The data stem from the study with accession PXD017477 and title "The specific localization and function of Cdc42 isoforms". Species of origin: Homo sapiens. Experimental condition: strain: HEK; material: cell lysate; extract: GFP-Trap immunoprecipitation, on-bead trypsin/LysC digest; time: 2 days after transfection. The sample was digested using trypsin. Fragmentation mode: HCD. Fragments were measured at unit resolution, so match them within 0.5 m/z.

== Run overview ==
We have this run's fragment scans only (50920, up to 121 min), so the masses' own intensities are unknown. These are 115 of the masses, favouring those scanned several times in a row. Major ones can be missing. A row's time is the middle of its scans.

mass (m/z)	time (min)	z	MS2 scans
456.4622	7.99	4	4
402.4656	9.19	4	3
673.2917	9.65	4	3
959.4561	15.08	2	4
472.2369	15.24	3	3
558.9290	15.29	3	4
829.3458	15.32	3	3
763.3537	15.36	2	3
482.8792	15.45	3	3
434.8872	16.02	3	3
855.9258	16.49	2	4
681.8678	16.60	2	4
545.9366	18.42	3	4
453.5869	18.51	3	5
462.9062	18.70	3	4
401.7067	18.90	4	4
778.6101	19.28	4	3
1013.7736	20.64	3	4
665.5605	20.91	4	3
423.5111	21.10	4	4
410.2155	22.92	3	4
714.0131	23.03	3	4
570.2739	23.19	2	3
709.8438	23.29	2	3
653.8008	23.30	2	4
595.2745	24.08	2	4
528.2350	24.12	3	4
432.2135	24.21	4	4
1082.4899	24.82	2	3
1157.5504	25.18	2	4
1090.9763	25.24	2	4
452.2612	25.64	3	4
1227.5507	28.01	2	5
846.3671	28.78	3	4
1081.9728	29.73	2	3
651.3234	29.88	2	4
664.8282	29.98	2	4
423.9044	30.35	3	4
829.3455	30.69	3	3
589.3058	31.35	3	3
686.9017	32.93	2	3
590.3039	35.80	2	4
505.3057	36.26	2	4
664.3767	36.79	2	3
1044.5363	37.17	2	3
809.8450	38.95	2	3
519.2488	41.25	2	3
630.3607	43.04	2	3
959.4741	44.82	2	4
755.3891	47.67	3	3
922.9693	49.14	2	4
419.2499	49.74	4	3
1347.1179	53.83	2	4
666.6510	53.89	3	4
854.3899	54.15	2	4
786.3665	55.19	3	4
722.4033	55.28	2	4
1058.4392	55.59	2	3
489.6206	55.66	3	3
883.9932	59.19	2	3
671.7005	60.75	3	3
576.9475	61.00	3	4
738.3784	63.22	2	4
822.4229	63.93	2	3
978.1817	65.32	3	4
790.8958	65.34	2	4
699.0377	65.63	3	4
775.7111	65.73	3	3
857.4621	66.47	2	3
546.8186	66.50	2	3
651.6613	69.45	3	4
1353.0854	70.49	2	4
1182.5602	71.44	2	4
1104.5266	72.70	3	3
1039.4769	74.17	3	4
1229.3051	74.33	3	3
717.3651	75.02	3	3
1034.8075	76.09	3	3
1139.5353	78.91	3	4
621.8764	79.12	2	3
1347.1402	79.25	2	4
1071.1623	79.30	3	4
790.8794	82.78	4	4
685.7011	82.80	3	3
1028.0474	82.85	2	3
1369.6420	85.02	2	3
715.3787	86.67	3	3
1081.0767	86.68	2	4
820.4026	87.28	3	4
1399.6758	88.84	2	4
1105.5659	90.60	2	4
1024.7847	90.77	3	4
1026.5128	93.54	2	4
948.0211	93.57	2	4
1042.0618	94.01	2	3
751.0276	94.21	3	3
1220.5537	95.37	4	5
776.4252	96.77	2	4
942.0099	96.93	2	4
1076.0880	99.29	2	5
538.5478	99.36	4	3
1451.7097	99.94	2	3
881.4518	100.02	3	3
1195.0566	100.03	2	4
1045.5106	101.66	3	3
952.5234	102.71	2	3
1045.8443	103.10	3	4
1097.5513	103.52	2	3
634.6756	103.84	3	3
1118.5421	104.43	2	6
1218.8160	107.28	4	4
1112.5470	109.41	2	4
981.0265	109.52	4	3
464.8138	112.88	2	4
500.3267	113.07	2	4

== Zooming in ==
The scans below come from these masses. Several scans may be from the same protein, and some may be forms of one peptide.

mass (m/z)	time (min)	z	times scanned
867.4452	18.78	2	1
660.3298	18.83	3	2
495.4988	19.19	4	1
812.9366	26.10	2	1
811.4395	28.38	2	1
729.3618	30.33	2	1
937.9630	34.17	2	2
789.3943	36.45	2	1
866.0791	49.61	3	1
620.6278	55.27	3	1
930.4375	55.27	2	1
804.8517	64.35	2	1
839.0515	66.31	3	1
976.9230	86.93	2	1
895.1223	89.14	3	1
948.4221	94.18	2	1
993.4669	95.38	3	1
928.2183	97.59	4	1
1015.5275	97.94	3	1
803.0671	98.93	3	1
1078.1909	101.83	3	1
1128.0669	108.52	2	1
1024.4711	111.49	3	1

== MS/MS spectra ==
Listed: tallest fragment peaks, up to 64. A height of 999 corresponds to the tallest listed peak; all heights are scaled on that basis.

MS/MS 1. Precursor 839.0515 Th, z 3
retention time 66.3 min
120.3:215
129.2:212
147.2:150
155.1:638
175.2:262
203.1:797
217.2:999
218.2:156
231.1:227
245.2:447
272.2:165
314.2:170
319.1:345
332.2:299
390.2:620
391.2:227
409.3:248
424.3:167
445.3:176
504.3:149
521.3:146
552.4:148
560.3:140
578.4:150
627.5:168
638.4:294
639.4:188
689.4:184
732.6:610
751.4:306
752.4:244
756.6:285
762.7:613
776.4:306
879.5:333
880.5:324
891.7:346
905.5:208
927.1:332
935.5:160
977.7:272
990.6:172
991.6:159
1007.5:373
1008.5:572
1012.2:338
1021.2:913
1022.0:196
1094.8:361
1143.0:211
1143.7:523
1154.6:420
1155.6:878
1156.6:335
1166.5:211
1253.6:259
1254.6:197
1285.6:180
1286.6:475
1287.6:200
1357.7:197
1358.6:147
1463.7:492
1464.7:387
Rank 1: VMPFSTACNTPLSNFESHQNYK, 0.90
Source protein: Isoleucine--tRNA ligase, cytoplasmic (IARS1, P41252)
Annotated peaks:
mz,ion
1021.2,y18 2+
203.1,a2
762.7,y20 3+
732.6,y12 2+ or b14 2+
1463.7,y12 or b14
1094.8,y19 2+
891.7,y15 2+
927.1,y16 2+
776.4,y6
332.2,b6 2+
977.7,y17 2+
1253.6,y10
231.1,b2
120.3,immonium F
129.2,y1-H2O
1143.0,y20 2+
1166.5,y9
905.5,y7
1254.6,y10 isotope
689.4,y5
627.5,y10 2+
424.3,y3
147.2,y1
552.4,y4
560.3,y14 3+

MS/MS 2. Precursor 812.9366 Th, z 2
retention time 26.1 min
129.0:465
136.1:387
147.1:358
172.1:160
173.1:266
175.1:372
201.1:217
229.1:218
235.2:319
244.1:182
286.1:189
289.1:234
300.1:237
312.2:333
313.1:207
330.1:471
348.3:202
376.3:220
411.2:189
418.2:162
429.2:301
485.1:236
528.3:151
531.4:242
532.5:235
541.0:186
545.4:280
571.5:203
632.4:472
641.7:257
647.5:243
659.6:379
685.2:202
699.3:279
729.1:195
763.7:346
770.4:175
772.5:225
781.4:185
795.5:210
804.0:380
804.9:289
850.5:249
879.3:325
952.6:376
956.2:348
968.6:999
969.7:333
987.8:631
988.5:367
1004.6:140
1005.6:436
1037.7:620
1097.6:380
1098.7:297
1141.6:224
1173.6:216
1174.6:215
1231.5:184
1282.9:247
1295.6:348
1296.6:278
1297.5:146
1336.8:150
Rank 1: VENGQEPVIKLENR, 0.99
Source protein: Double-stranded RNA-specific adenosine deaminase (ADAR, P55265)
Annotated peaks:
mz,ion
968.6,y8
804.0,p-H2O 2+
1097.6,y9
659.6,y5
175.1,y1
763.7,y13 2+
969.7,y8 isotope
1098.7,y9 isotope
1282.9,y11
531.4,y4
485.1,y8 2+
289.1,y2
772.5,y6
229.1,b2
201.1,a2
418.2,y3
528.3,b5
1336.8,b12

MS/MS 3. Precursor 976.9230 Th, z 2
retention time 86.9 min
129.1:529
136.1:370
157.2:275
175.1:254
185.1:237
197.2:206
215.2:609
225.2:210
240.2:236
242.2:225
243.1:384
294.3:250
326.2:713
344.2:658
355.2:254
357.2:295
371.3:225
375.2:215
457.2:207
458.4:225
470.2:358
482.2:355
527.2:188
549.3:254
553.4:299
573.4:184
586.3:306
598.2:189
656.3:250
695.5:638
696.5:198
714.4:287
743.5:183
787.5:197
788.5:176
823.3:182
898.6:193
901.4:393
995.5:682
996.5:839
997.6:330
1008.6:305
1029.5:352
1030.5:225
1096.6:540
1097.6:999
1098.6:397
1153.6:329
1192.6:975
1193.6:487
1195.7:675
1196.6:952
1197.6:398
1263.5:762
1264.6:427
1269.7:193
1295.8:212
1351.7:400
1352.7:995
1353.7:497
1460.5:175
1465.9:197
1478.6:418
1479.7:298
Rank 1: EITMSQAYQNMCAGMFK, 0.90
Source protein: N-alpha-acetyltransferase 35, NatC auxiliary subunit (NAA35, Q5VZE5)
Annotated peaks:
mz,ion
1192.6,y10
1263.5,y11
326.2,b3-H2O
344.2,b3
215.2,a2
129.1,y1-H2O
1193.6,y10 isotope
1264.6,y11 isotope
1478.6,y13
901.4,y8
243.1,b2
136.1,immonium Y
482.2,y4
1029.5,y9
553.4,y5
1479.7,y13 isotope
656.3,y6
294.3,y2
1030.5,y9 isotope
225.2,b2-H2O
457.2,b4-H2O
787.5,y7
743.5,b7-H2O
1460.5,y13-H2O

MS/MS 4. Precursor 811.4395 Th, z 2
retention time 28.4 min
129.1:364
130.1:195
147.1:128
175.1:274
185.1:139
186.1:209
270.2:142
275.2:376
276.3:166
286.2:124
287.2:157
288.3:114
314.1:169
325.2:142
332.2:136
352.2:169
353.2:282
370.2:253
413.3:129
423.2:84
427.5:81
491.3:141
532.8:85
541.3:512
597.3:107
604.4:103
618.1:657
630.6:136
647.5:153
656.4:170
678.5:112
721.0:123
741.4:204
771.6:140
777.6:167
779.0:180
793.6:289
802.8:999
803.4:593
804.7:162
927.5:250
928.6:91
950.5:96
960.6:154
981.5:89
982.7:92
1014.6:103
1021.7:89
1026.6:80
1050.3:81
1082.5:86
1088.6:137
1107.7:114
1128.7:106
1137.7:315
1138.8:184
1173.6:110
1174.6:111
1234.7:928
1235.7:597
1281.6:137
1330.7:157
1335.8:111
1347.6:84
Rank 1: QGTTPPIWHLTDKK, 0.99
Source protein: Double-stranded RNA-specific adenosine deaminase (ADAR, P55265)
Annotated peaks:
mz,ion
802.8,p-H2O 2+
1234.7,y10
618.1,y10 2+
1235.7,y10 isotope
803.4,p-NH3 2+
275.2,y2
129.1,y1-H2O
1137.7,y9
370.2,b4-H2O
927.5,y7
186.1,b2
741.4,y6
1138.8,y9 isotope
287.2,b3
1330.7,b12-NH3
270.2,b3-NH3
491.3,y4
147.1,y1
1335.8,y11
604.4,y5
928.6,y7 isotope
1347.6,b12

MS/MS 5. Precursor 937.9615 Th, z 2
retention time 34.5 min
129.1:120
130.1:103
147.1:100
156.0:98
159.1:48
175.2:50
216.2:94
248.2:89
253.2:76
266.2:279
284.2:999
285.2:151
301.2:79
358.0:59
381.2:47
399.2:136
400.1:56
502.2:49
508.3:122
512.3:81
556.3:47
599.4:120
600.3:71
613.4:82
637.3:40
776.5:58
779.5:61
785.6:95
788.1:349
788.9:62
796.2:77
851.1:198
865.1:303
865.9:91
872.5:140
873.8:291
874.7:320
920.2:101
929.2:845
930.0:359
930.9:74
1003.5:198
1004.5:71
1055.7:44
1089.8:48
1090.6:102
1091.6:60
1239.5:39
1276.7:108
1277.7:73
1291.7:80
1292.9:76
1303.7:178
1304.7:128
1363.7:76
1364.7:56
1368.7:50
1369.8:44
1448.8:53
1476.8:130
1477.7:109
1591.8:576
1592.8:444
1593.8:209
Rank 1: GQDVGRYQVSWSLDHK, 0.99
Source protein: Translocon-associated protein subunit delta (SSR4, P51571)
Annotated peaks:
mz,ion
284.2,y2
929.2,p-H2O 2+
1591.8,b14
1592.8,b14 isotope
788.1,y13 2+
865.1,b15 2+
266.2,y2-H2O
1003.5,b9
872.5,y7
399.2,y3
1476.8,b13
599.4,y5
129.1,y1-H2O
1477.7,b13 isotope
1276.7,b11
1090.6,b10
147.1,y1
785.6,y6
613.4,b6
512.3,y4
301.2,b3
1363.7,b12
1277.7,b11 isotope
1004.5,b9 isotope
1091.6,b10 isotope
776.5,b7
1364.7,b12 isotope
1448.8,a13
159.1,immonium W
381.2,y3-H2O

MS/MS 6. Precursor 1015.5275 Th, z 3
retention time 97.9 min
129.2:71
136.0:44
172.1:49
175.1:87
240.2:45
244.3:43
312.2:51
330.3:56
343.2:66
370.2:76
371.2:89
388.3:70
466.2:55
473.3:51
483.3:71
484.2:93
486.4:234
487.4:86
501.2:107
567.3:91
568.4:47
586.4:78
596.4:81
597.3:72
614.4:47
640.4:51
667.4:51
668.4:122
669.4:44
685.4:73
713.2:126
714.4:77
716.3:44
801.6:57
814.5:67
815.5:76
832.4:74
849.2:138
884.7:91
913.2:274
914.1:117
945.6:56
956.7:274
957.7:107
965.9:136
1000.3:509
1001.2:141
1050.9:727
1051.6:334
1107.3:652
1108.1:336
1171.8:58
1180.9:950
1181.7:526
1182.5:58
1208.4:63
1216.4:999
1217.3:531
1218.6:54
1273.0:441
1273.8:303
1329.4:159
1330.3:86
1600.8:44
Rank 1: GNSELLAFLTSSGAGSQPEAQRELDVVLR, 0.99
Source protein: Probable tRNA (uracil-O(2)-)-methyltransferase (TRMT44, Q8IYL2)
Annotated peaks:
mz,ion
1216.4,y23 2+
1180.9,y22 2+
1050.9,y20 2+
1107.3,y21 2+
1000.3,y19 2+
1273.0,y24 2+
913.2,y17 2+
956.7,y18 2+
486.4,y4
1329.4,y25 2+
849.2,y15 2+
713.2,y12 2+
668.4,b7-NH3
501.2,b5
484.2,b5-NH3
567.3,b11 2+
884.7,y16 2+
371.2,b4-NH3
175.1,y1
487.4,y4 isotope
596.4,b6-H2O
815.5,b8-NH3
832.4,b8
685.4,b7
483.3,b5-H2O
388.3,b4
814.5,b8-H2O
1171.8,y22-H2O 2+
945.6,b9
172.1,b2
614.4,b6
669.4,b7-NH3 isotope

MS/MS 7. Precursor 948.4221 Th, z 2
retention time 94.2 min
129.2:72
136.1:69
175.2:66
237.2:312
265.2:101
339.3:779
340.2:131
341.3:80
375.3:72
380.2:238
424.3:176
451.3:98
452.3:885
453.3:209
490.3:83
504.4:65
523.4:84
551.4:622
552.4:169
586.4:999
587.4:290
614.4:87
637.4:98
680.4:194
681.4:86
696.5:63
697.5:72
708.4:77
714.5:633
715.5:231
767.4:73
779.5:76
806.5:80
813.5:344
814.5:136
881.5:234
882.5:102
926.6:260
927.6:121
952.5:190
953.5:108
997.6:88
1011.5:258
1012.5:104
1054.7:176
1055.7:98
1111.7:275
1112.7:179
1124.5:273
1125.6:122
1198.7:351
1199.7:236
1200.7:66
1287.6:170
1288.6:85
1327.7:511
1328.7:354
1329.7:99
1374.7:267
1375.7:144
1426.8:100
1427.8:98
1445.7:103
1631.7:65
Rank 1: TYDAASYICEAAFDEVK, 0.90
Source protein: Lamina-associated polypeptide 2, isoform alpha (TMPO, P42166)
Annotated peaks:
mz,ion
714.5,y13-H2O 2+
237.2,a2
1124.5,y10
1374.7,y12
1011.5,y9
380.2,b3
1287.6,y11
1375.7,y12 isotope
1125.6,y10 isotope
1012.5,y9 isotope
1445.7,y13
265.2,b2
451.3,b4
637.4,y5
1288.6,y11 isotope
490.3,y4
708.4,y6
779.5,y7
129.2,y1-H2O
375.3,y3
136.1,immonium Y
504.4,b5-H2O
1631.7,y15

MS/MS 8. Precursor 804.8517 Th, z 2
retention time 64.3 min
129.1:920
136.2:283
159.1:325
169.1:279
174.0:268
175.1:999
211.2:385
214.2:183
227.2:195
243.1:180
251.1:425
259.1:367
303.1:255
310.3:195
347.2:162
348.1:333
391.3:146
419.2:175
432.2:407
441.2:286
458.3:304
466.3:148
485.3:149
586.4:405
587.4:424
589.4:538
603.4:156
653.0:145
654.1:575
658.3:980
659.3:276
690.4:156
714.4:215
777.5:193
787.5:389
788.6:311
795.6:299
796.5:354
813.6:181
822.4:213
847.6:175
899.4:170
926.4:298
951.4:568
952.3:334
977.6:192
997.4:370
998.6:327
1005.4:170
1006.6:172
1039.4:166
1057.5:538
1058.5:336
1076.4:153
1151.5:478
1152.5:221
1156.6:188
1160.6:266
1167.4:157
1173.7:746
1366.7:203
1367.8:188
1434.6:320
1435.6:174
Rank 1: [+42.0106]-MEEYAREPCPWR, 0.90
Source protein: Mitochondrial import inner membrane translocase subunit Tim17-B (TIMM17B, O60830) (or a close relative)
Annotated peaks:
mz,ion
175.1,y1
658.3,y5
654.1,y10 2+
951.4,b7
589.4,y9 2+
1151.5,b9
432.2,b3
787.5,y6
952.3,b7 isotope
159.1,immonium W
1434.6,b11
458.3,y3
926.4,y7-NH3
441.2,y3-NH3
136.2,immonium Y
659.3,y5 isotope
174.0,b1
1160.6,y9-NH3
303.1,b2
1152.5,b9 isotope
822.4,b6

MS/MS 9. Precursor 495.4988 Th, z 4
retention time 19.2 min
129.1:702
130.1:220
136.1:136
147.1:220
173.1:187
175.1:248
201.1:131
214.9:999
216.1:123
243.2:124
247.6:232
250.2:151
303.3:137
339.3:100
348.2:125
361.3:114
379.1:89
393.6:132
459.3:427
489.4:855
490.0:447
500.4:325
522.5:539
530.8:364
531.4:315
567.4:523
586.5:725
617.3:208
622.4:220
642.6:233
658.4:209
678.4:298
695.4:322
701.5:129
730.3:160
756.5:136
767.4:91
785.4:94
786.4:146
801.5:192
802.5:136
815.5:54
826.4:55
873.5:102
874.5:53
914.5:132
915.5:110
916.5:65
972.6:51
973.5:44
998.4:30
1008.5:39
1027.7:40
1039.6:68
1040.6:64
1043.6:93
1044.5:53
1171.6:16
Rank 1: SYREHIEQQIQTYQR, 0.99
Source protein: Exocyst complex component 7 (EXOC7, Q9UPT5)
Annotated peaks:
mz,ion
586.5,b9 2+
522.5,b8 2+
567.4,y4
695.4,y5
678.4,y5-NH3
175.1,y1
786.4,b6
303.3,y2
136.1,immonium Y
393.6,b6 2+
348.2,y5 2+
1043.6,b8
1044.5,b8 isotope
1171.6,b9

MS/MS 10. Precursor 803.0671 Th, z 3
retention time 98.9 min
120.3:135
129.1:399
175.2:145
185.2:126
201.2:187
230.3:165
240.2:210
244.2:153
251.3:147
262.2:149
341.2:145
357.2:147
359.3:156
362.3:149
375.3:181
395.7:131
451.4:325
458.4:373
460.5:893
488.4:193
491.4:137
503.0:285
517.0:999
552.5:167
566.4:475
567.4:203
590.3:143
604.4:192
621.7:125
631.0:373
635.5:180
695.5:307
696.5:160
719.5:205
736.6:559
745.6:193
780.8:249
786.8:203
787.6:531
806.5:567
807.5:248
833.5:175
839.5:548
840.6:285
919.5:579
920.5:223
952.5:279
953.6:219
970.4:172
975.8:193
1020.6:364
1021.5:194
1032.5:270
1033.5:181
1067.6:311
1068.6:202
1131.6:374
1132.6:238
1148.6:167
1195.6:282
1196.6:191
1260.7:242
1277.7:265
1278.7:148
Rank 1: TKEVPDGENLEQDLCTFLISR, 0.90
Source protein: Phosphatidylinositol 3-kinase catalytic subunit type 3 (PIK3C3, Q8NEB9)
Annotated peaks:
mz,ion
736.6,y6
839.5,y7
458.4,b4
1067.6,y9
840.6,y7 isotope
1195.6,y10
952.5,y8
1068.6,y9 isotope
975.8,y17 2+
488.4,y4
1196.6,y10 isotope
375.3,y3
635.5,y5
970.4,b9
230.3,b2
359.3,b3
244.2,y2-H2O
262.2,y2
357.2,y3-H2O
175.2,y1
341.2,b3-H2O

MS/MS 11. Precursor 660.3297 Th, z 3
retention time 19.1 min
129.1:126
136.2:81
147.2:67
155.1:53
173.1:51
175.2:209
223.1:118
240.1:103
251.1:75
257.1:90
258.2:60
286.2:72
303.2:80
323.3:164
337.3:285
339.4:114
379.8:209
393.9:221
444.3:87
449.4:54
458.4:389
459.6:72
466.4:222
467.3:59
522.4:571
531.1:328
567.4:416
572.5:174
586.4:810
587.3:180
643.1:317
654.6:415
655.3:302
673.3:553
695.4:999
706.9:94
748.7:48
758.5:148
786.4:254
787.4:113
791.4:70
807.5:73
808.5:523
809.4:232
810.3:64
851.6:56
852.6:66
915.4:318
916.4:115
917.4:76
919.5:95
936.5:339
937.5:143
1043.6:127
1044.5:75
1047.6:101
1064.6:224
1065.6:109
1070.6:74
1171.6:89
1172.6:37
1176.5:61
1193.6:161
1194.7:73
The same neutral mass as scan 9, in a different charge state and at about the same time. The peaks in common include scan 9's b8, b8 2+, b9, b9 2+, y1, y2, y4 and y5.
Rank 1: SYREHIEQQIQTYQR, 0.99
Source protein: Exocyst complex component 7 (EXOC7, Q9UPT5)
Annotated peaks:
mz,ion
695.4,y5
586.4,b9 2+
522.4,b8 2+
673.3,b5
808.5,y6
567.4,y4
654.6,p-H2O 3+
458.4,b7 2+
936.5,y7
915.4,b7
643.1,b10 2+
655.3,b5-H2O
337.3,b5 2+
786.4,b6
809.4,y6 isotope
1064.6,y8
466.4,y3
393.9,b6 2+
175.2,y1
1193.6,y9
937.5,y7 isotope
1043.6,b8
223.1,a2
916.4,b7 isotope
787.4,b6 isotope
1065.6,y8 isotope
1047.6,y8-NH3
919.5,y7-NH3
706.9,b11 2+
1171.6,b9
136.2,immonium Y
303.2,y2
251.1,b2
1044.5,b8 isotope
1194.7,y9 isotope
286.2,y2-NH3
791.4,y6-NH3
1176.5,y9-NH3
467.3,y3 isotope
1172.6,b9 isotope

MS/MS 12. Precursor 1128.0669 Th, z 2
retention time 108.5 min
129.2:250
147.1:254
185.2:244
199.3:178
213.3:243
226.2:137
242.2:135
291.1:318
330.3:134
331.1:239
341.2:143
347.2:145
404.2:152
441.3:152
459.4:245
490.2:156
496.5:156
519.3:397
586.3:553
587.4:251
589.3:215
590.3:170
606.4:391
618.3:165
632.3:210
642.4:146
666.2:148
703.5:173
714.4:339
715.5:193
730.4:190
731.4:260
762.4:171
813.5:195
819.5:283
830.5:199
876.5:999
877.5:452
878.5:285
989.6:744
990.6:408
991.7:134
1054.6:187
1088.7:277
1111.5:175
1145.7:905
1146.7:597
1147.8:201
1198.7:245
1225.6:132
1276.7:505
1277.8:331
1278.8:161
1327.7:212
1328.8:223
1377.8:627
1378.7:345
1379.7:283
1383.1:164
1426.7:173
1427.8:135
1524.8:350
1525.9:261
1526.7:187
Rank 1: IVDDCGGAFTMGVIGGGVFQAIK, 0.90
Source protein: Mitochondrial import inner membrane translocase subunit Tim17-B (TIMM17B, O60830)
Annotated peaks:
mz,ion
876.5,y9
1145.7,y12
989.6,y10
1377.8,y14
1146.7,y12 isotope
1276.7,y13
877.5,y9 isotope
990.6,y10 isotope
606.4,y5
1524.8,y15
1378.7,y14 isotope
1277.8,y13 isotope
1379.7,b14
819.5,y8
1088.7,y11
1525.9,y15 isotope
731.4,b8
147.1,y1
129.2,y1-H2O
459.4,y4
185.2,a2
213.3,b2
589.3,y5-NH3
632.3,a7
762.4,y7
441.3,y4-H2O
642.4,b7-H2O
242.2,y2-H2O

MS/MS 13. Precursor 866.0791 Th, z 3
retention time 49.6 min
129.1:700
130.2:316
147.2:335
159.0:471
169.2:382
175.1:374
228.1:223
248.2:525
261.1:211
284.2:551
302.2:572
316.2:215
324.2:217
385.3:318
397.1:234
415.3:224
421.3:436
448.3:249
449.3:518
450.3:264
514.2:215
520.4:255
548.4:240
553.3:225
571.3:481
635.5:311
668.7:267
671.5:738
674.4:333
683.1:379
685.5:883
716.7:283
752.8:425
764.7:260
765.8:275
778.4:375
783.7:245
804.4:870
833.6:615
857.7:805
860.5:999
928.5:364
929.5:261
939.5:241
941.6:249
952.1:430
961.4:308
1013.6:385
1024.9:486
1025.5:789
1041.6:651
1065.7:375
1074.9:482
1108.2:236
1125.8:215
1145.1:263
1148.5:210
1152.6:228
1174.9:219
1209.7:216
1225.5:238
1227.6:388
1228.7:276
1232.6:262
Rank 1: VSDFVKENSPEHWLQNDWHTK, 0.99
Source protein: Mediator of RNA polymerase II transcription subunit 23 (MED23, Q9ULK4)
Annotated peaks:
mz,ion
685.5,b12 2+
804.4,y19 3+
129.1,y1-H2O
1041.6,y8
302.2,b3
284.2,b3-H2O
248.2,y2
449.3,b4
1024.9,y16 2+
1074.9,y17 2+
571.3,y4
159.0,immonium W
1227.6,y9
1013.6,b17 2+
169.2,b2-H2O
683.1,y10 2+
778.4,b13 2+
928.5,y7
147.2,y1
385.3,y3
961.4,y15 2+
716.7,y17 3+
1228.7,y9 isotope
765.8,y18 3+
1232.6,b11
929.5,y7 isotope
783.7,b19 3+
548.4,b5
1225.5,b20 2+
553.3,y4-H2O
1174.9,b19 2+
1209.7,y9-H2O
1148.5,y18 2+

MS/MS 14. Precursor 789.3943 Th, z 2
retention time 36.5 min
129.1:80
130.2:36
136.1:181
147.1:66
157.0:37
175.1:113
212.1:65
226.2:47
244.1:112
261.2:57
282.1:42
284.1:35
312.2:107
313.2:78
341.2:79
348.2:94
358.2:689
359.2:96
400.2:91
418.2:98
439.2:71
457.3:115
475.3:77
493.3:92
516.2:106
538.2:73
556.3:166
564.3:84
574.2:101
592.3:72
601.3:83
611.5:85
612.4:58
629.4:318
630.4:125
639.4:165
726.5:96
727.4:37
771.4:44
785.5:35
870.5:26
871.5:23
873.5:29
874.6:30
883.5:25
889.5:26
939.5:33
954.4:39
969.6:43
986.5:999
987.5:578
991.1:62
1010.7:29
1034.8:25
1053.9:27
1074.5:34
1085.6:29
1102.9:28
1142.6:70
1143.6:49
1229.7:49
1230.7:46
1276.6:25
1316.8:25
Rank 1: SSSSSGVPYSPAIPNK, 0.99
Source protein: Exocyst complex component 7 (EXOC7, Q9UPT5)
Annotated peaks:
mz,ion
986.5,y9
358.2,y3
987.5,y9 isotope
136.1,immonium Y
639.4,y6
175.1,b2
244.1,b3-H2O or y2-NH3
574.2,b7-H2O
418.2,b5-H2O
726.5,y7
359.2,y3 isotope
493.3,b6
564.3,a7
129.1,y1-H2O
341.2,y3-NH3
475.3,b6-H2O
592.3,b7
1142.6,y11
261.2,y2
1229.7,y12
1143.6,y11 isotope
1230.7,y12 isotope
969.6,y9-NH3
157.0,b2-H2O
727.4,y7 isotope
939.5,b10
1085.6,y10
889.5,y8
1316.8,y13

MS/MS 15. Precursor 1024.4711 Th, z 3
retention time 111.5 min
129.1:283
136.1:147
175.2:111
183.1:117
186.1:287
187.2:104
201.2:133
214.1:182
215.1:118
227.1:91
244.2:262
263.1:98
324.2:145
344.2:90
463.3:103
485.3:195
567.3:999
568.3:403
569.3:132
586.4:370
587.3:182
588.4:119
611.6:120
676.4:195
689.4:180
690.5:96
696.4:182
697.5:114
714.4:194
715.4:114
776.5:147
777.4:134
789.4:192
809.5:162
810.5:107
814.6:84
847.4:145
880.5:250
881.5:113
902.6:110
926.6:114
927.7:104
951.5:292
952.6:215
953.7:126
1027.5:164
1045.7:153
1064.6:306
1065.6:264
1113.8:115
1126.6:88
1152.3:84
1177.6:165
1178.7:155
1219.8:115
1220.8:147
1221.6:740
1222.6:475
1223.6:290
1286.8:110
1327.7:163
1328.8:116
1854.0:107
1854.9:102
Rank 1: unidentified

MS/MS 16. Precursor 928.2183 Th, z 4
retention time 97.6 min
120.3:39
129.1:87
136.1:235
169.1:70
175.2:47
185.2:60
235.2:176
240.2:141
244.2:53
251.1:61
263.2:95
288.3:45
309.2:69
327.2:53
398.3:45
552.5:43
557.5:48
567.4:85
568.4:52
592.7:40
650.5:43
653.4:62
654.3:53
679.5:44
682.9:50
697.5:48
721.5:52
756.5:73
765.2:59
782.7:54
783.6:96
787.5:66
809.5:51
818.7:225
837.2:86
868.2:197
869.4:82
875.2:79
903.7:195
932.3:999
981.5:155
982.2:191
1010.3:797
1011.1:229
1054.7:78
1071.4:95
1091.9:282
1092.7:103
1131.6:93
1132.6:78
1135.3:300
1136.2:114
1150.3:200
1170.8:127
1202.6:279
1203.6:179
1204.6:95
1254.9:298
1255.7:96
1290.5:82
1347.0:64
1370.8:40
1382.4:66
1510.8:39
Rank 1: VYTADPYHALAPAASYGVGAVASLYR(me2)GGYSRFAPY, 0.60; alternatively VYTADPYHALAPAASYGVGAVASLYRGGYSR(me2)FAPY, 0.20
The site of the modification is ambiguous.
Source protein: RNA binding protein fox-1 homolog 2 (RBFOX2, O43251), if the peptide is right
Annotated peaks under the best match:
mz,ion
932.3,y17 2+
1010.3,y19 2+
1135.3,y21 2+
1254.9,y24 2+
1091.9,y20 2+
1202.6,b11
136.1,immonium Y
818.7,y14 2+
1150.3,y33 3+
868.2,y15 2+
903.7,y7 or y16 2+
1203.6,b11 isotope
235.2,a2
981.5,y18 2+
1170.8,y22 2+
263.2,b2
1131.6,b10
837.2,y24 3+
1290.5,y25 2+
875.2,b17 2+
1132.6,b10 isotope
1382.4,y27 2+
653.4,y5
765.2,b15 2+
327.2,y5 2+
721.5,b14 2+
682.9,y11 2+
650.5,b12 2+
1370.8,b13
120.3,immonium F
1510.8,b15-H2O

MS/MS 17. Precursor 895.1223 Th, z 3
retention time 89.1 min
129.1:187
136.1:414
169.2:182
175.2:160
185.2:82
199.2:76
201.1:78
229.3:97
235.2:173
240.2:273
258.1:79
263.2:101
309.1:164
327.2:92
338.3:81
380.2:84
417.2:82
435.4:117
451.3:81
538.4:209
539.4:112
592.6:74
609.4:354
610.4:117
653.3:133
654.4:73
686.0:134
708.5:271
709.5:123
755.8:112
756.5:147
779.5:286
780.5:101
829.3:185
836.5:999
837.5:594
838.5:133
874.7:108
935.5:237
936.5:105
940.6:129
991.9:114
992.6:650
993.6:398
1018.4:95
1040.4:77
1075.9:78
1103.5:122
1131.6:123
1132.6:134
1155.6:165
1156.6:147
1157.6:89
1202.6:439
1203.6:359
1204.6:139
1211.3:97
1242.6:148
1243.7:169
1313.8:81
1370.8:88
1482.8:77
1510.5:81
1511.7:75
Rank 1: VYTADPYHALAPAASYGVGAVASLYR, 0.99
Source protein: RNA binding protein fox-1 homolog 2 (RBFOX2, O43251)
Annotated peaks:
mz,ion
836.5,y8
992.6,y10
837.5,y8 isotope
1202.6,b11
136.1,immonium Y
993.6,y10 isotope
1203.6,b11 isotope
609.4,y5
779.5,y7
708.5,y6
935.5,y9
538.4,y4
235.2,a2
1155.6,y11
175.2,y1
1242.6,y12
1156.6,y11 isotope
686.0,b13 2+
1131.6,b10
709.5,y6 isotope
435.4,b4
610.4,y5 isotope
936.5,y9 isotope
263.2,b2
780.5,y7 isotope
1211.3,y24 2+
1018.4,b9
1370.8,b13
417.2,b4-H2O
1313.8,y13
338.3,y2
451.3,y3

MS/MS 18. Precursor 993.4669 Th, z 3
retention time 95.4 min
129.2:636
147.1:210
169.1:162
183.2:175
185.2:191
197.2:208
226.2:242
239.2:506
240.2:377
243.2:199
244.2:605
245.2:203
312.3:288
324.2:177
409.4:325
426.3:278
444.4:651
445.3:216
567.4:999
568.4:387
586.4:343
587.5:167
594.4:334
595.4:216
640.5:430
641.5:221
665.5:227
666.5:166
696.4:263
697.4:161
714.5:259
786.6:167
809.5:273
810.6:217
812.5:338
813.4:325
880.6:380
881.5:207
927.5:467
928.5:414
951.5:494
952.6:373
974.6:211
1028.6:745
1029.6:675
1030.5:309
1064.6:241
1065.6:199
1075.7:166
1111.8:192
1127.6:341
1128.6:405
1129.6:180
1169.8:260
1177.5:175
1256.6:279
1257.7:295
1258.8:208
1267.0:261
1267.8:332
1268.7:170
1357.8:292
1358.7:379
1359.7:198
Rank 1: KDSLPVCPVDASGCFTTEVTDFAGQ[+0.9840]YVK, 0.75; alternatively KDSLPVCPVDASGCFTTEVTDFAGQYVK picked at isotope +1, 0.05
The 1 Da shift has two readings: isotope or deamidation.
Source protein: Isoleucine--tRNA ligase, cytoplasmic (IARS1, P41252), if the peptide is right
Annotated peaks under the best match:
mz,ion
1029.6,y9
444.4,b4
129.2,y1-H2O
244.2,b2
927.5,y17 2+
640.5,b6
928.5,y8
1128.6,y10
1358.7,y12
409.4,y3
813.4,y7
1030.5,y9 isotope
1257.7,y11
426.3,b4-H2O
226.2,b2-H2O
641.5,b6 isotope
445.3,b4 isotope
595.4,y5
147.1,y1
1258.8,y11 isotope
1359.7,y12 isotope
1129.6,y10 isotope

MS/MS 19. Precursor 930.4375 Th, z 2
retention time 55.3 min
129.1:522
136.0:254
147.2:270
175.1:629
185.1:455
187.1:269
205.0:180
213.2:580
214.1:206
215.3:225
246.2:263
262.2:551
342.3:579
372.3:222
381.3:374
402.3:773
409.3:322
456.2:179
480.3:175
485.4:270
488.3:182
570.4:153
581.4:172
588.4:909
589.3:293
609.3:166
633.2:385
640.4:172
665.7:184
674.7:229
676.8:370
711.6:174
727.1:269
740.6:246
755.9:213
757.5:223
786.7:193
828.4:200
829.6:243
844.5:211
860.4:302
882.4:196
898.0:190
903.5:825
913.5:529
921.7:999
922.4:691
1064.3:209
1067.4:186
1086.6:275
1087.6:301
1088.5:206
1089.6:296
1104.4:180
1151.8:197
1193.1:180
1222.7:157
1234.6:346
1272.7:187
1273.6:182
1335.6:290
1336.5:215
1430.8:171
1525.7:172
Rank 1: GFGFVTFENSADADRAR, 0.99
Source protein: RNA binding protein fox-1 homolog 2 (RBFOX2, O43251) (or a close relative)
Annotated peaks:
mz,ion
921.7,p-H2O 2+
588.4,y5
402.3,y3
922.4,p-NH3 2+
175.1,y1
262.2,b3
676.8,y12 2+
1234.6,y11-NH3
409.3,b4
589.3,y5 isotope
1335.6,y12-NH3
187.1,b2-H2O
246.2,y2
757.5,y7-NH3
1336.5,y12-NH3 isotope
844.5,y8-NH3
828.4,y15 2+
1272.7,b12
488.3,y9 2+
1273.6,b12 isotope
1104.4,y10
205.0,b2
480.3,a5
581.4,a6
609.3,b6
570.4,y5-H2O

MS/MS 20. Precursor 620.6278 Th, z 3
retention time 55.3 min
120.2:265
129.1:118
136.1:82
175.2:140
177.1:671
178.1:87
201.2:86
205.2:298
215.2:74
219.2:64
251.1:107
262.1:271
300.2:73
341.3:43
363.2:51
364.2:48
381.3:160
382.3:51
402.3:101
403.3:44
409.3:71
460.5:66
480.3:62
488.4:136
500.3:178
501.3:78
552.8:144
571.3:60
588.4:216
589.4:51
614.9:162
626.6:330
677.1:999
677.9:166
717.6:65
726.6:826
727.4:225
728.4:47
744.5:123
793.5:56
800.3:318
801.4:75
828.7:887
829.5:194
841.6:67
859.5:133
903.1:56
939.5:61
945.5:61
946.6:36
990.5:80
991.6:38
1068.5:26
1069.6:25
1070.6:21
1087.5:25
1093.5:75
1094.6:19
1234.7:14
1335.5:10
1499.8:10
The same neutral mass as scan 19, at another charge and at about the same time. Recurring here: scan 19's b3, b4, y1, y3, y5, y9 2+, y12 2+ and y15 2+.
Rank 1: GFGFVTFENSADADRAR, 0.99
Source protein: RNA binding protein fox-1 homolog 2 (RBFOX2, O43251) (or a close relative)
Annotated peaks:
mz,ion
677.1,y12 2+
828.7,y15 2+
726.6,y13 2+
177.1,a2
626.6,y11 2+
800.3,y14 2+
205.2,b2
262.1,b3
120.2,immonium F
588.4,y5
500.3,b9 2+ or y4-NH3
614.9,p-H2O 3+
381.3,a4
552.8,y10 2+ or y15 3+
175.2,y1
488.4,y9 2+
402.3,y3
409.3,b4
717.6,y13-H2O 2+
589.4,y5 isotope
1068.5,b10-H2O
1087.5,y10-NH3

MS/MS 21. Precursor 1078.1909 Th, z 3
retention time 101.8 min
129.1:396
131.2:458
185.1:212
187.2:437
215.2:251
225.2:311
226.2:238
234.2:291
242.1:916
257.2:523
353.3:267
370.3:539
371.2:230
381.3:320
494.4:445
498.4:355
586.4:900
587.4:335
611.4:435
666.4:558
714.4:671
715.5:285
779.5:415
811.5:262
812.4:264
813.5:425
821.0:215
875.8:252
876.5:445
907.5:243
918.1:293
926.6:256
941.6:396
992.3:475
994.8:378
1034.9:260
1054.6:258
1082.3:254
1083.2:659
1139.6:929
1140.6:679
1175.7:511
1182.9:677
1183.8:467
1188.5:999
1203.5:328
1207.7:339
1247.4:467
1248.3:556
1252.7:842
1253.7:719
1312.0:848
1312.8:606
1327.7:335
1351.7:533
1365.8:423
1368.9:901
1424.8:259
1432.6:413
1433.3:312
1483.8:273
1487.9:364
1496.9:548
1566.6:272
Rank 1: LQQQLEEAEGRDPQGAMVICEQLGDLFSK, 0.90
Source protein: Tonsoku-like protein (TONSL, Q96HA7)
Annotated peaks:
mz,ion
1139.6,y10
242.1,b2
1312.0,y24 2+
1252.7,y11
1253.7,y11 isotope
1140.6,y10 isotope
1182.9,y22 2+
666.4,y6
370.3,b3
1351.7,y12
1247.4,y23 2+
494.4,y4
611.4,b5
779.5,y7
1432.6,y26 2+
129.1,y1-H2O
941.6,b17 2+
498.4,b4
381.3,y3
225.2,b2-NH3
234.2,y2
353.3,b3-NH3
1034.9,y28-H2O 3+ or y28-NH3 3+
1082.3,y20 2+
875.8,b16 2+
907.5,y8

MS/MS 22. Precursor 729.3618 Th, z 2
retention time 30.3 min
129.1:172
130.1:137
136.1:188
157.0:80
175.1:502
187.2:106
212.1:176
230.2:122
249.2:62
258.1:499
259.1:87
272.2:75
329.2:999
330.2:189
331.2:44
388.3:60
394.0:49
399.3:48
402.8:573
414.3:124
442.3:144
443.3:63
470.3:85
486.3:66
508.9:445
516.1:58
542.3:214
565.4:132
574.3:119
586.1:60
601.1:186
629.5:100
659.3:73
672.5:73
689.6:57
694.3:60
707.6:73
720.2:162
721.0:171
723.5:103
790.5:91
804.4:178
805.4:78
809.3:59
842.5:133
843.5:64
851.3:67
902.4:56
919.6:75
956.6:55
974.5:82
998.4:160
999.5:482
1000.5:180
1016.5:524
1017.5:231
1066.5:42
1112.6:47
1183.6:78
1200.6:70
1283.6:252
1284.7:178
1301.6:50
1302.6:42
Rank 1: AWAIPDTEQRDR, 0.99
Source protein: Exocyst complex component 7 (EXOC7, Q9UPT5)
Annotated peaks:
mz,ion
329.2,b3
402.8,y6 2+
1016.5,y8
175.1,y1
258.1,b2
999.5,y8-NH3
508.9,y8 2+
1283.6,b11
1017.5,y8 isotope
601.1,y10 2+
1000.5,y8-NH3 isotope
1284.7,b11 isotope
804.4,y6
720.2,p-H2O 2+
998.4,y8-H2O
442.3,b4
565.4,y9 2+
414.3,a4
230.2,a2
574.3,y4
157.0,y1-H2O
805.4,y6 isotope
1183.6,y10-NH3
272.2,y2-H2O
919.6,y7
1200.6,y10
902.4,y7-NH3
1112.6,y9-NH3

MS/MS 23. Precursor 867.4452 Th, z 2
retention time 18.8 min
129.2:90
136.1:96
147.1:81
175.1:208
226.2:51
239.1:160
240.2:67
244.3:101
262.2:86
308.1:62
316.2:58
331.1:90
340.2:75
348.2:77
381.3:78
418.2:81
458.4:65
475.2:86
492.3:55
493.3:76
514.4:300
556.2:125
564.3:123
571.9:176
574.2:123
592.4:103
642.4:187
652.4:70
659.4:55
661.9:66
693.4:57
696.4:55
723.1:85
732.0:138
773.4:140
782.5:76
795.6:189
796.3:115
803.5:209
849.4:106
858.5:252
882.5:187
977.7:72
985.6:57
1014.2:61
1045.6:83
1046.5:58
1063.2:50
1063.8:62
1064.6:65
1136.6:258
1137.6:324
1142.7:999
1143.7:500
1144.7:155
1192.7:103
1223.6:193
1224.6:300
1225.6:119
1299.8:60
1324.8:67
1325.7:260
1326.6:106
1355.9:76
Against scan 14, this peptide measures about 156.10 Da heavier. Shared peaks include scan 14's b6 and b7. Shifted by that mass: that scan's y3 to 514.4 (y4 here), y6 to 795.6 (y7 here), y7 to 882.5 (y8 here), y8 to 1045.6 (y9 here), y9 to 1142.7 (y10 here).
Rank 1: SSSSSGVPYSPAIPNKR, 0.99
Source protein: Exocyst complex component 7 (EXOC7, Q9UPT5)
Annotated peaks:
mz,ion
1142.7,y10
1143.7,y10 isotope
514.4,y4
1224.6,y11-NH3
858.5,p-H2O 2+
175.1,b2 or y1
795.6,y7
882.5,y8
571.9,y10 2+
574.2,b7-H2O
564.3,a7
1225.6,y11-NH3 isotope
1192.7,a13
592.4,b7
244.3,b3-H2O
136.1,immonium Y
331.1,b4-H2O
262.2,b3
475.2,b6-H2O
1045.6,y9
147.1,a2
418.2,b5-H2O
493.3,b6
1299.8,b14-H2O
1046.5,y9 isotope
693.4,y13 2+

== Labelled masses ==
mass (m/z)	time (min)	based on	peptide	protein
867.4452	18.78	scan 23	SSSSSGVPYSPAIPNKR	EXOC7
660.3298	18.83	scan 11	SYREHIEQQIQTYQR	EXOC7
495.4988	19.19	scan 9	SYREHIEQQIQTYQR	EXOC7
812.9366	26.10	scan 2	VENGQEPVIKLENR	ADAR
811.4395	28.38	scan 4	QGTTPPIWHLTDKK	ADAR
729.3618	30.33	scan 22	AWAIPDTEQRDR	EXOC7
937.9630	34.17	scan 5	GQDVGRYQVSWSLDHK	SSR4
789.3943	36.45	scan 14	SSSSSGVPYSPAIPNK	EXOC7
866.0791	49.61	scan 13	VSDFVKENSPEHWLQNDWHTK	MED23
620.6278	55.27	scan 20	GFGFVTFENSADADRAR	RBFOX2 (or a close relative)
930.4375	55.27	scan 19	GFGFVTFENSADADRAR	RBFOX2 (or a close relative)
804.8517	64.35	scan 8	[+42.0106]-MEEYAREPCPWR	TIMM17B (or a close relative)
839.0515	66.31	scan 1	VMPFSTACNTPLSNFESHQNYK	IARS1
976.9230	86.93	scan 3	EITMSQAYQNMCAGMFK	NAA35
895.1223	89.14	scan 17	VYTADPYHALAPAASYGVGAVASLYR	RBFOX2
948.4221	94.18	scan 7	TYDAASYICEAAFDEVK	TMPO
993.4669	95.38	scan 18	KDSLPVCPVDASGCFTTEVTDFAGQ[+0.9840]YVK (uncertain)	IARS1, if the peptide is right
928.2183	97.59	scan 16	VYTADPYHALAPAASYGVGAVASLYR(me2)GGYSRFAPY (uncertain)	RBFOX2, if the peptide is right
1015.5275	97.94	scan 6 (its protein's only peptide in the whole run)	GNSELLAFLTSSGAGSQPEAQRELDVVLR	TRMT44 (rests on one peptide)
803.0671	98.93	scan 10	TKEVPDGENLEQDLCTFLISR	PIK3C3
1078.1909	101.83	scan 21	LQQQLEEAEGRDPQGAMVICEQLGDLFSK	TONSL
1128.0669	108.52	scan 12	IVDDCGGAFTMGVIGGGVFQAIK	TIMM17B
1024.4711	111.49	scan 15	unassigned	-

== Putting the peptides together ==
- Scans 2 and 4: 2 peptides of Double-stranded RNA-specific adenosine deaminase (ADAR, P55265). These scans cover residues 346-359 and 409-422 of its 1226 residues.
- Scans 8 and 12: 2 peptides of Mitochondrial import inner membrane translocase subunit Tim17-B (TIMM17B, O60830). These scans cover residues 1-35 of its 172 residues. 1 of the peptides could also come from a close relative.
- Scans 9, 11, 14, 22 and 23: 4 peptides of Exocyst complex component 7 (EXOC7, Q9UPT5). These scans cover residues 241-257, 607-621 and 672-683 of its 735 residues.
- Scans 17, 19 and 20: 2 peptides of RNA binding protein fox-1 homolog 2 (RBFOX2, O43251). These scans cover residues 161-177 and 356-381 of its 390 residues. 1 of the peptides could also come from a close relative. Scan 16 may belong here too.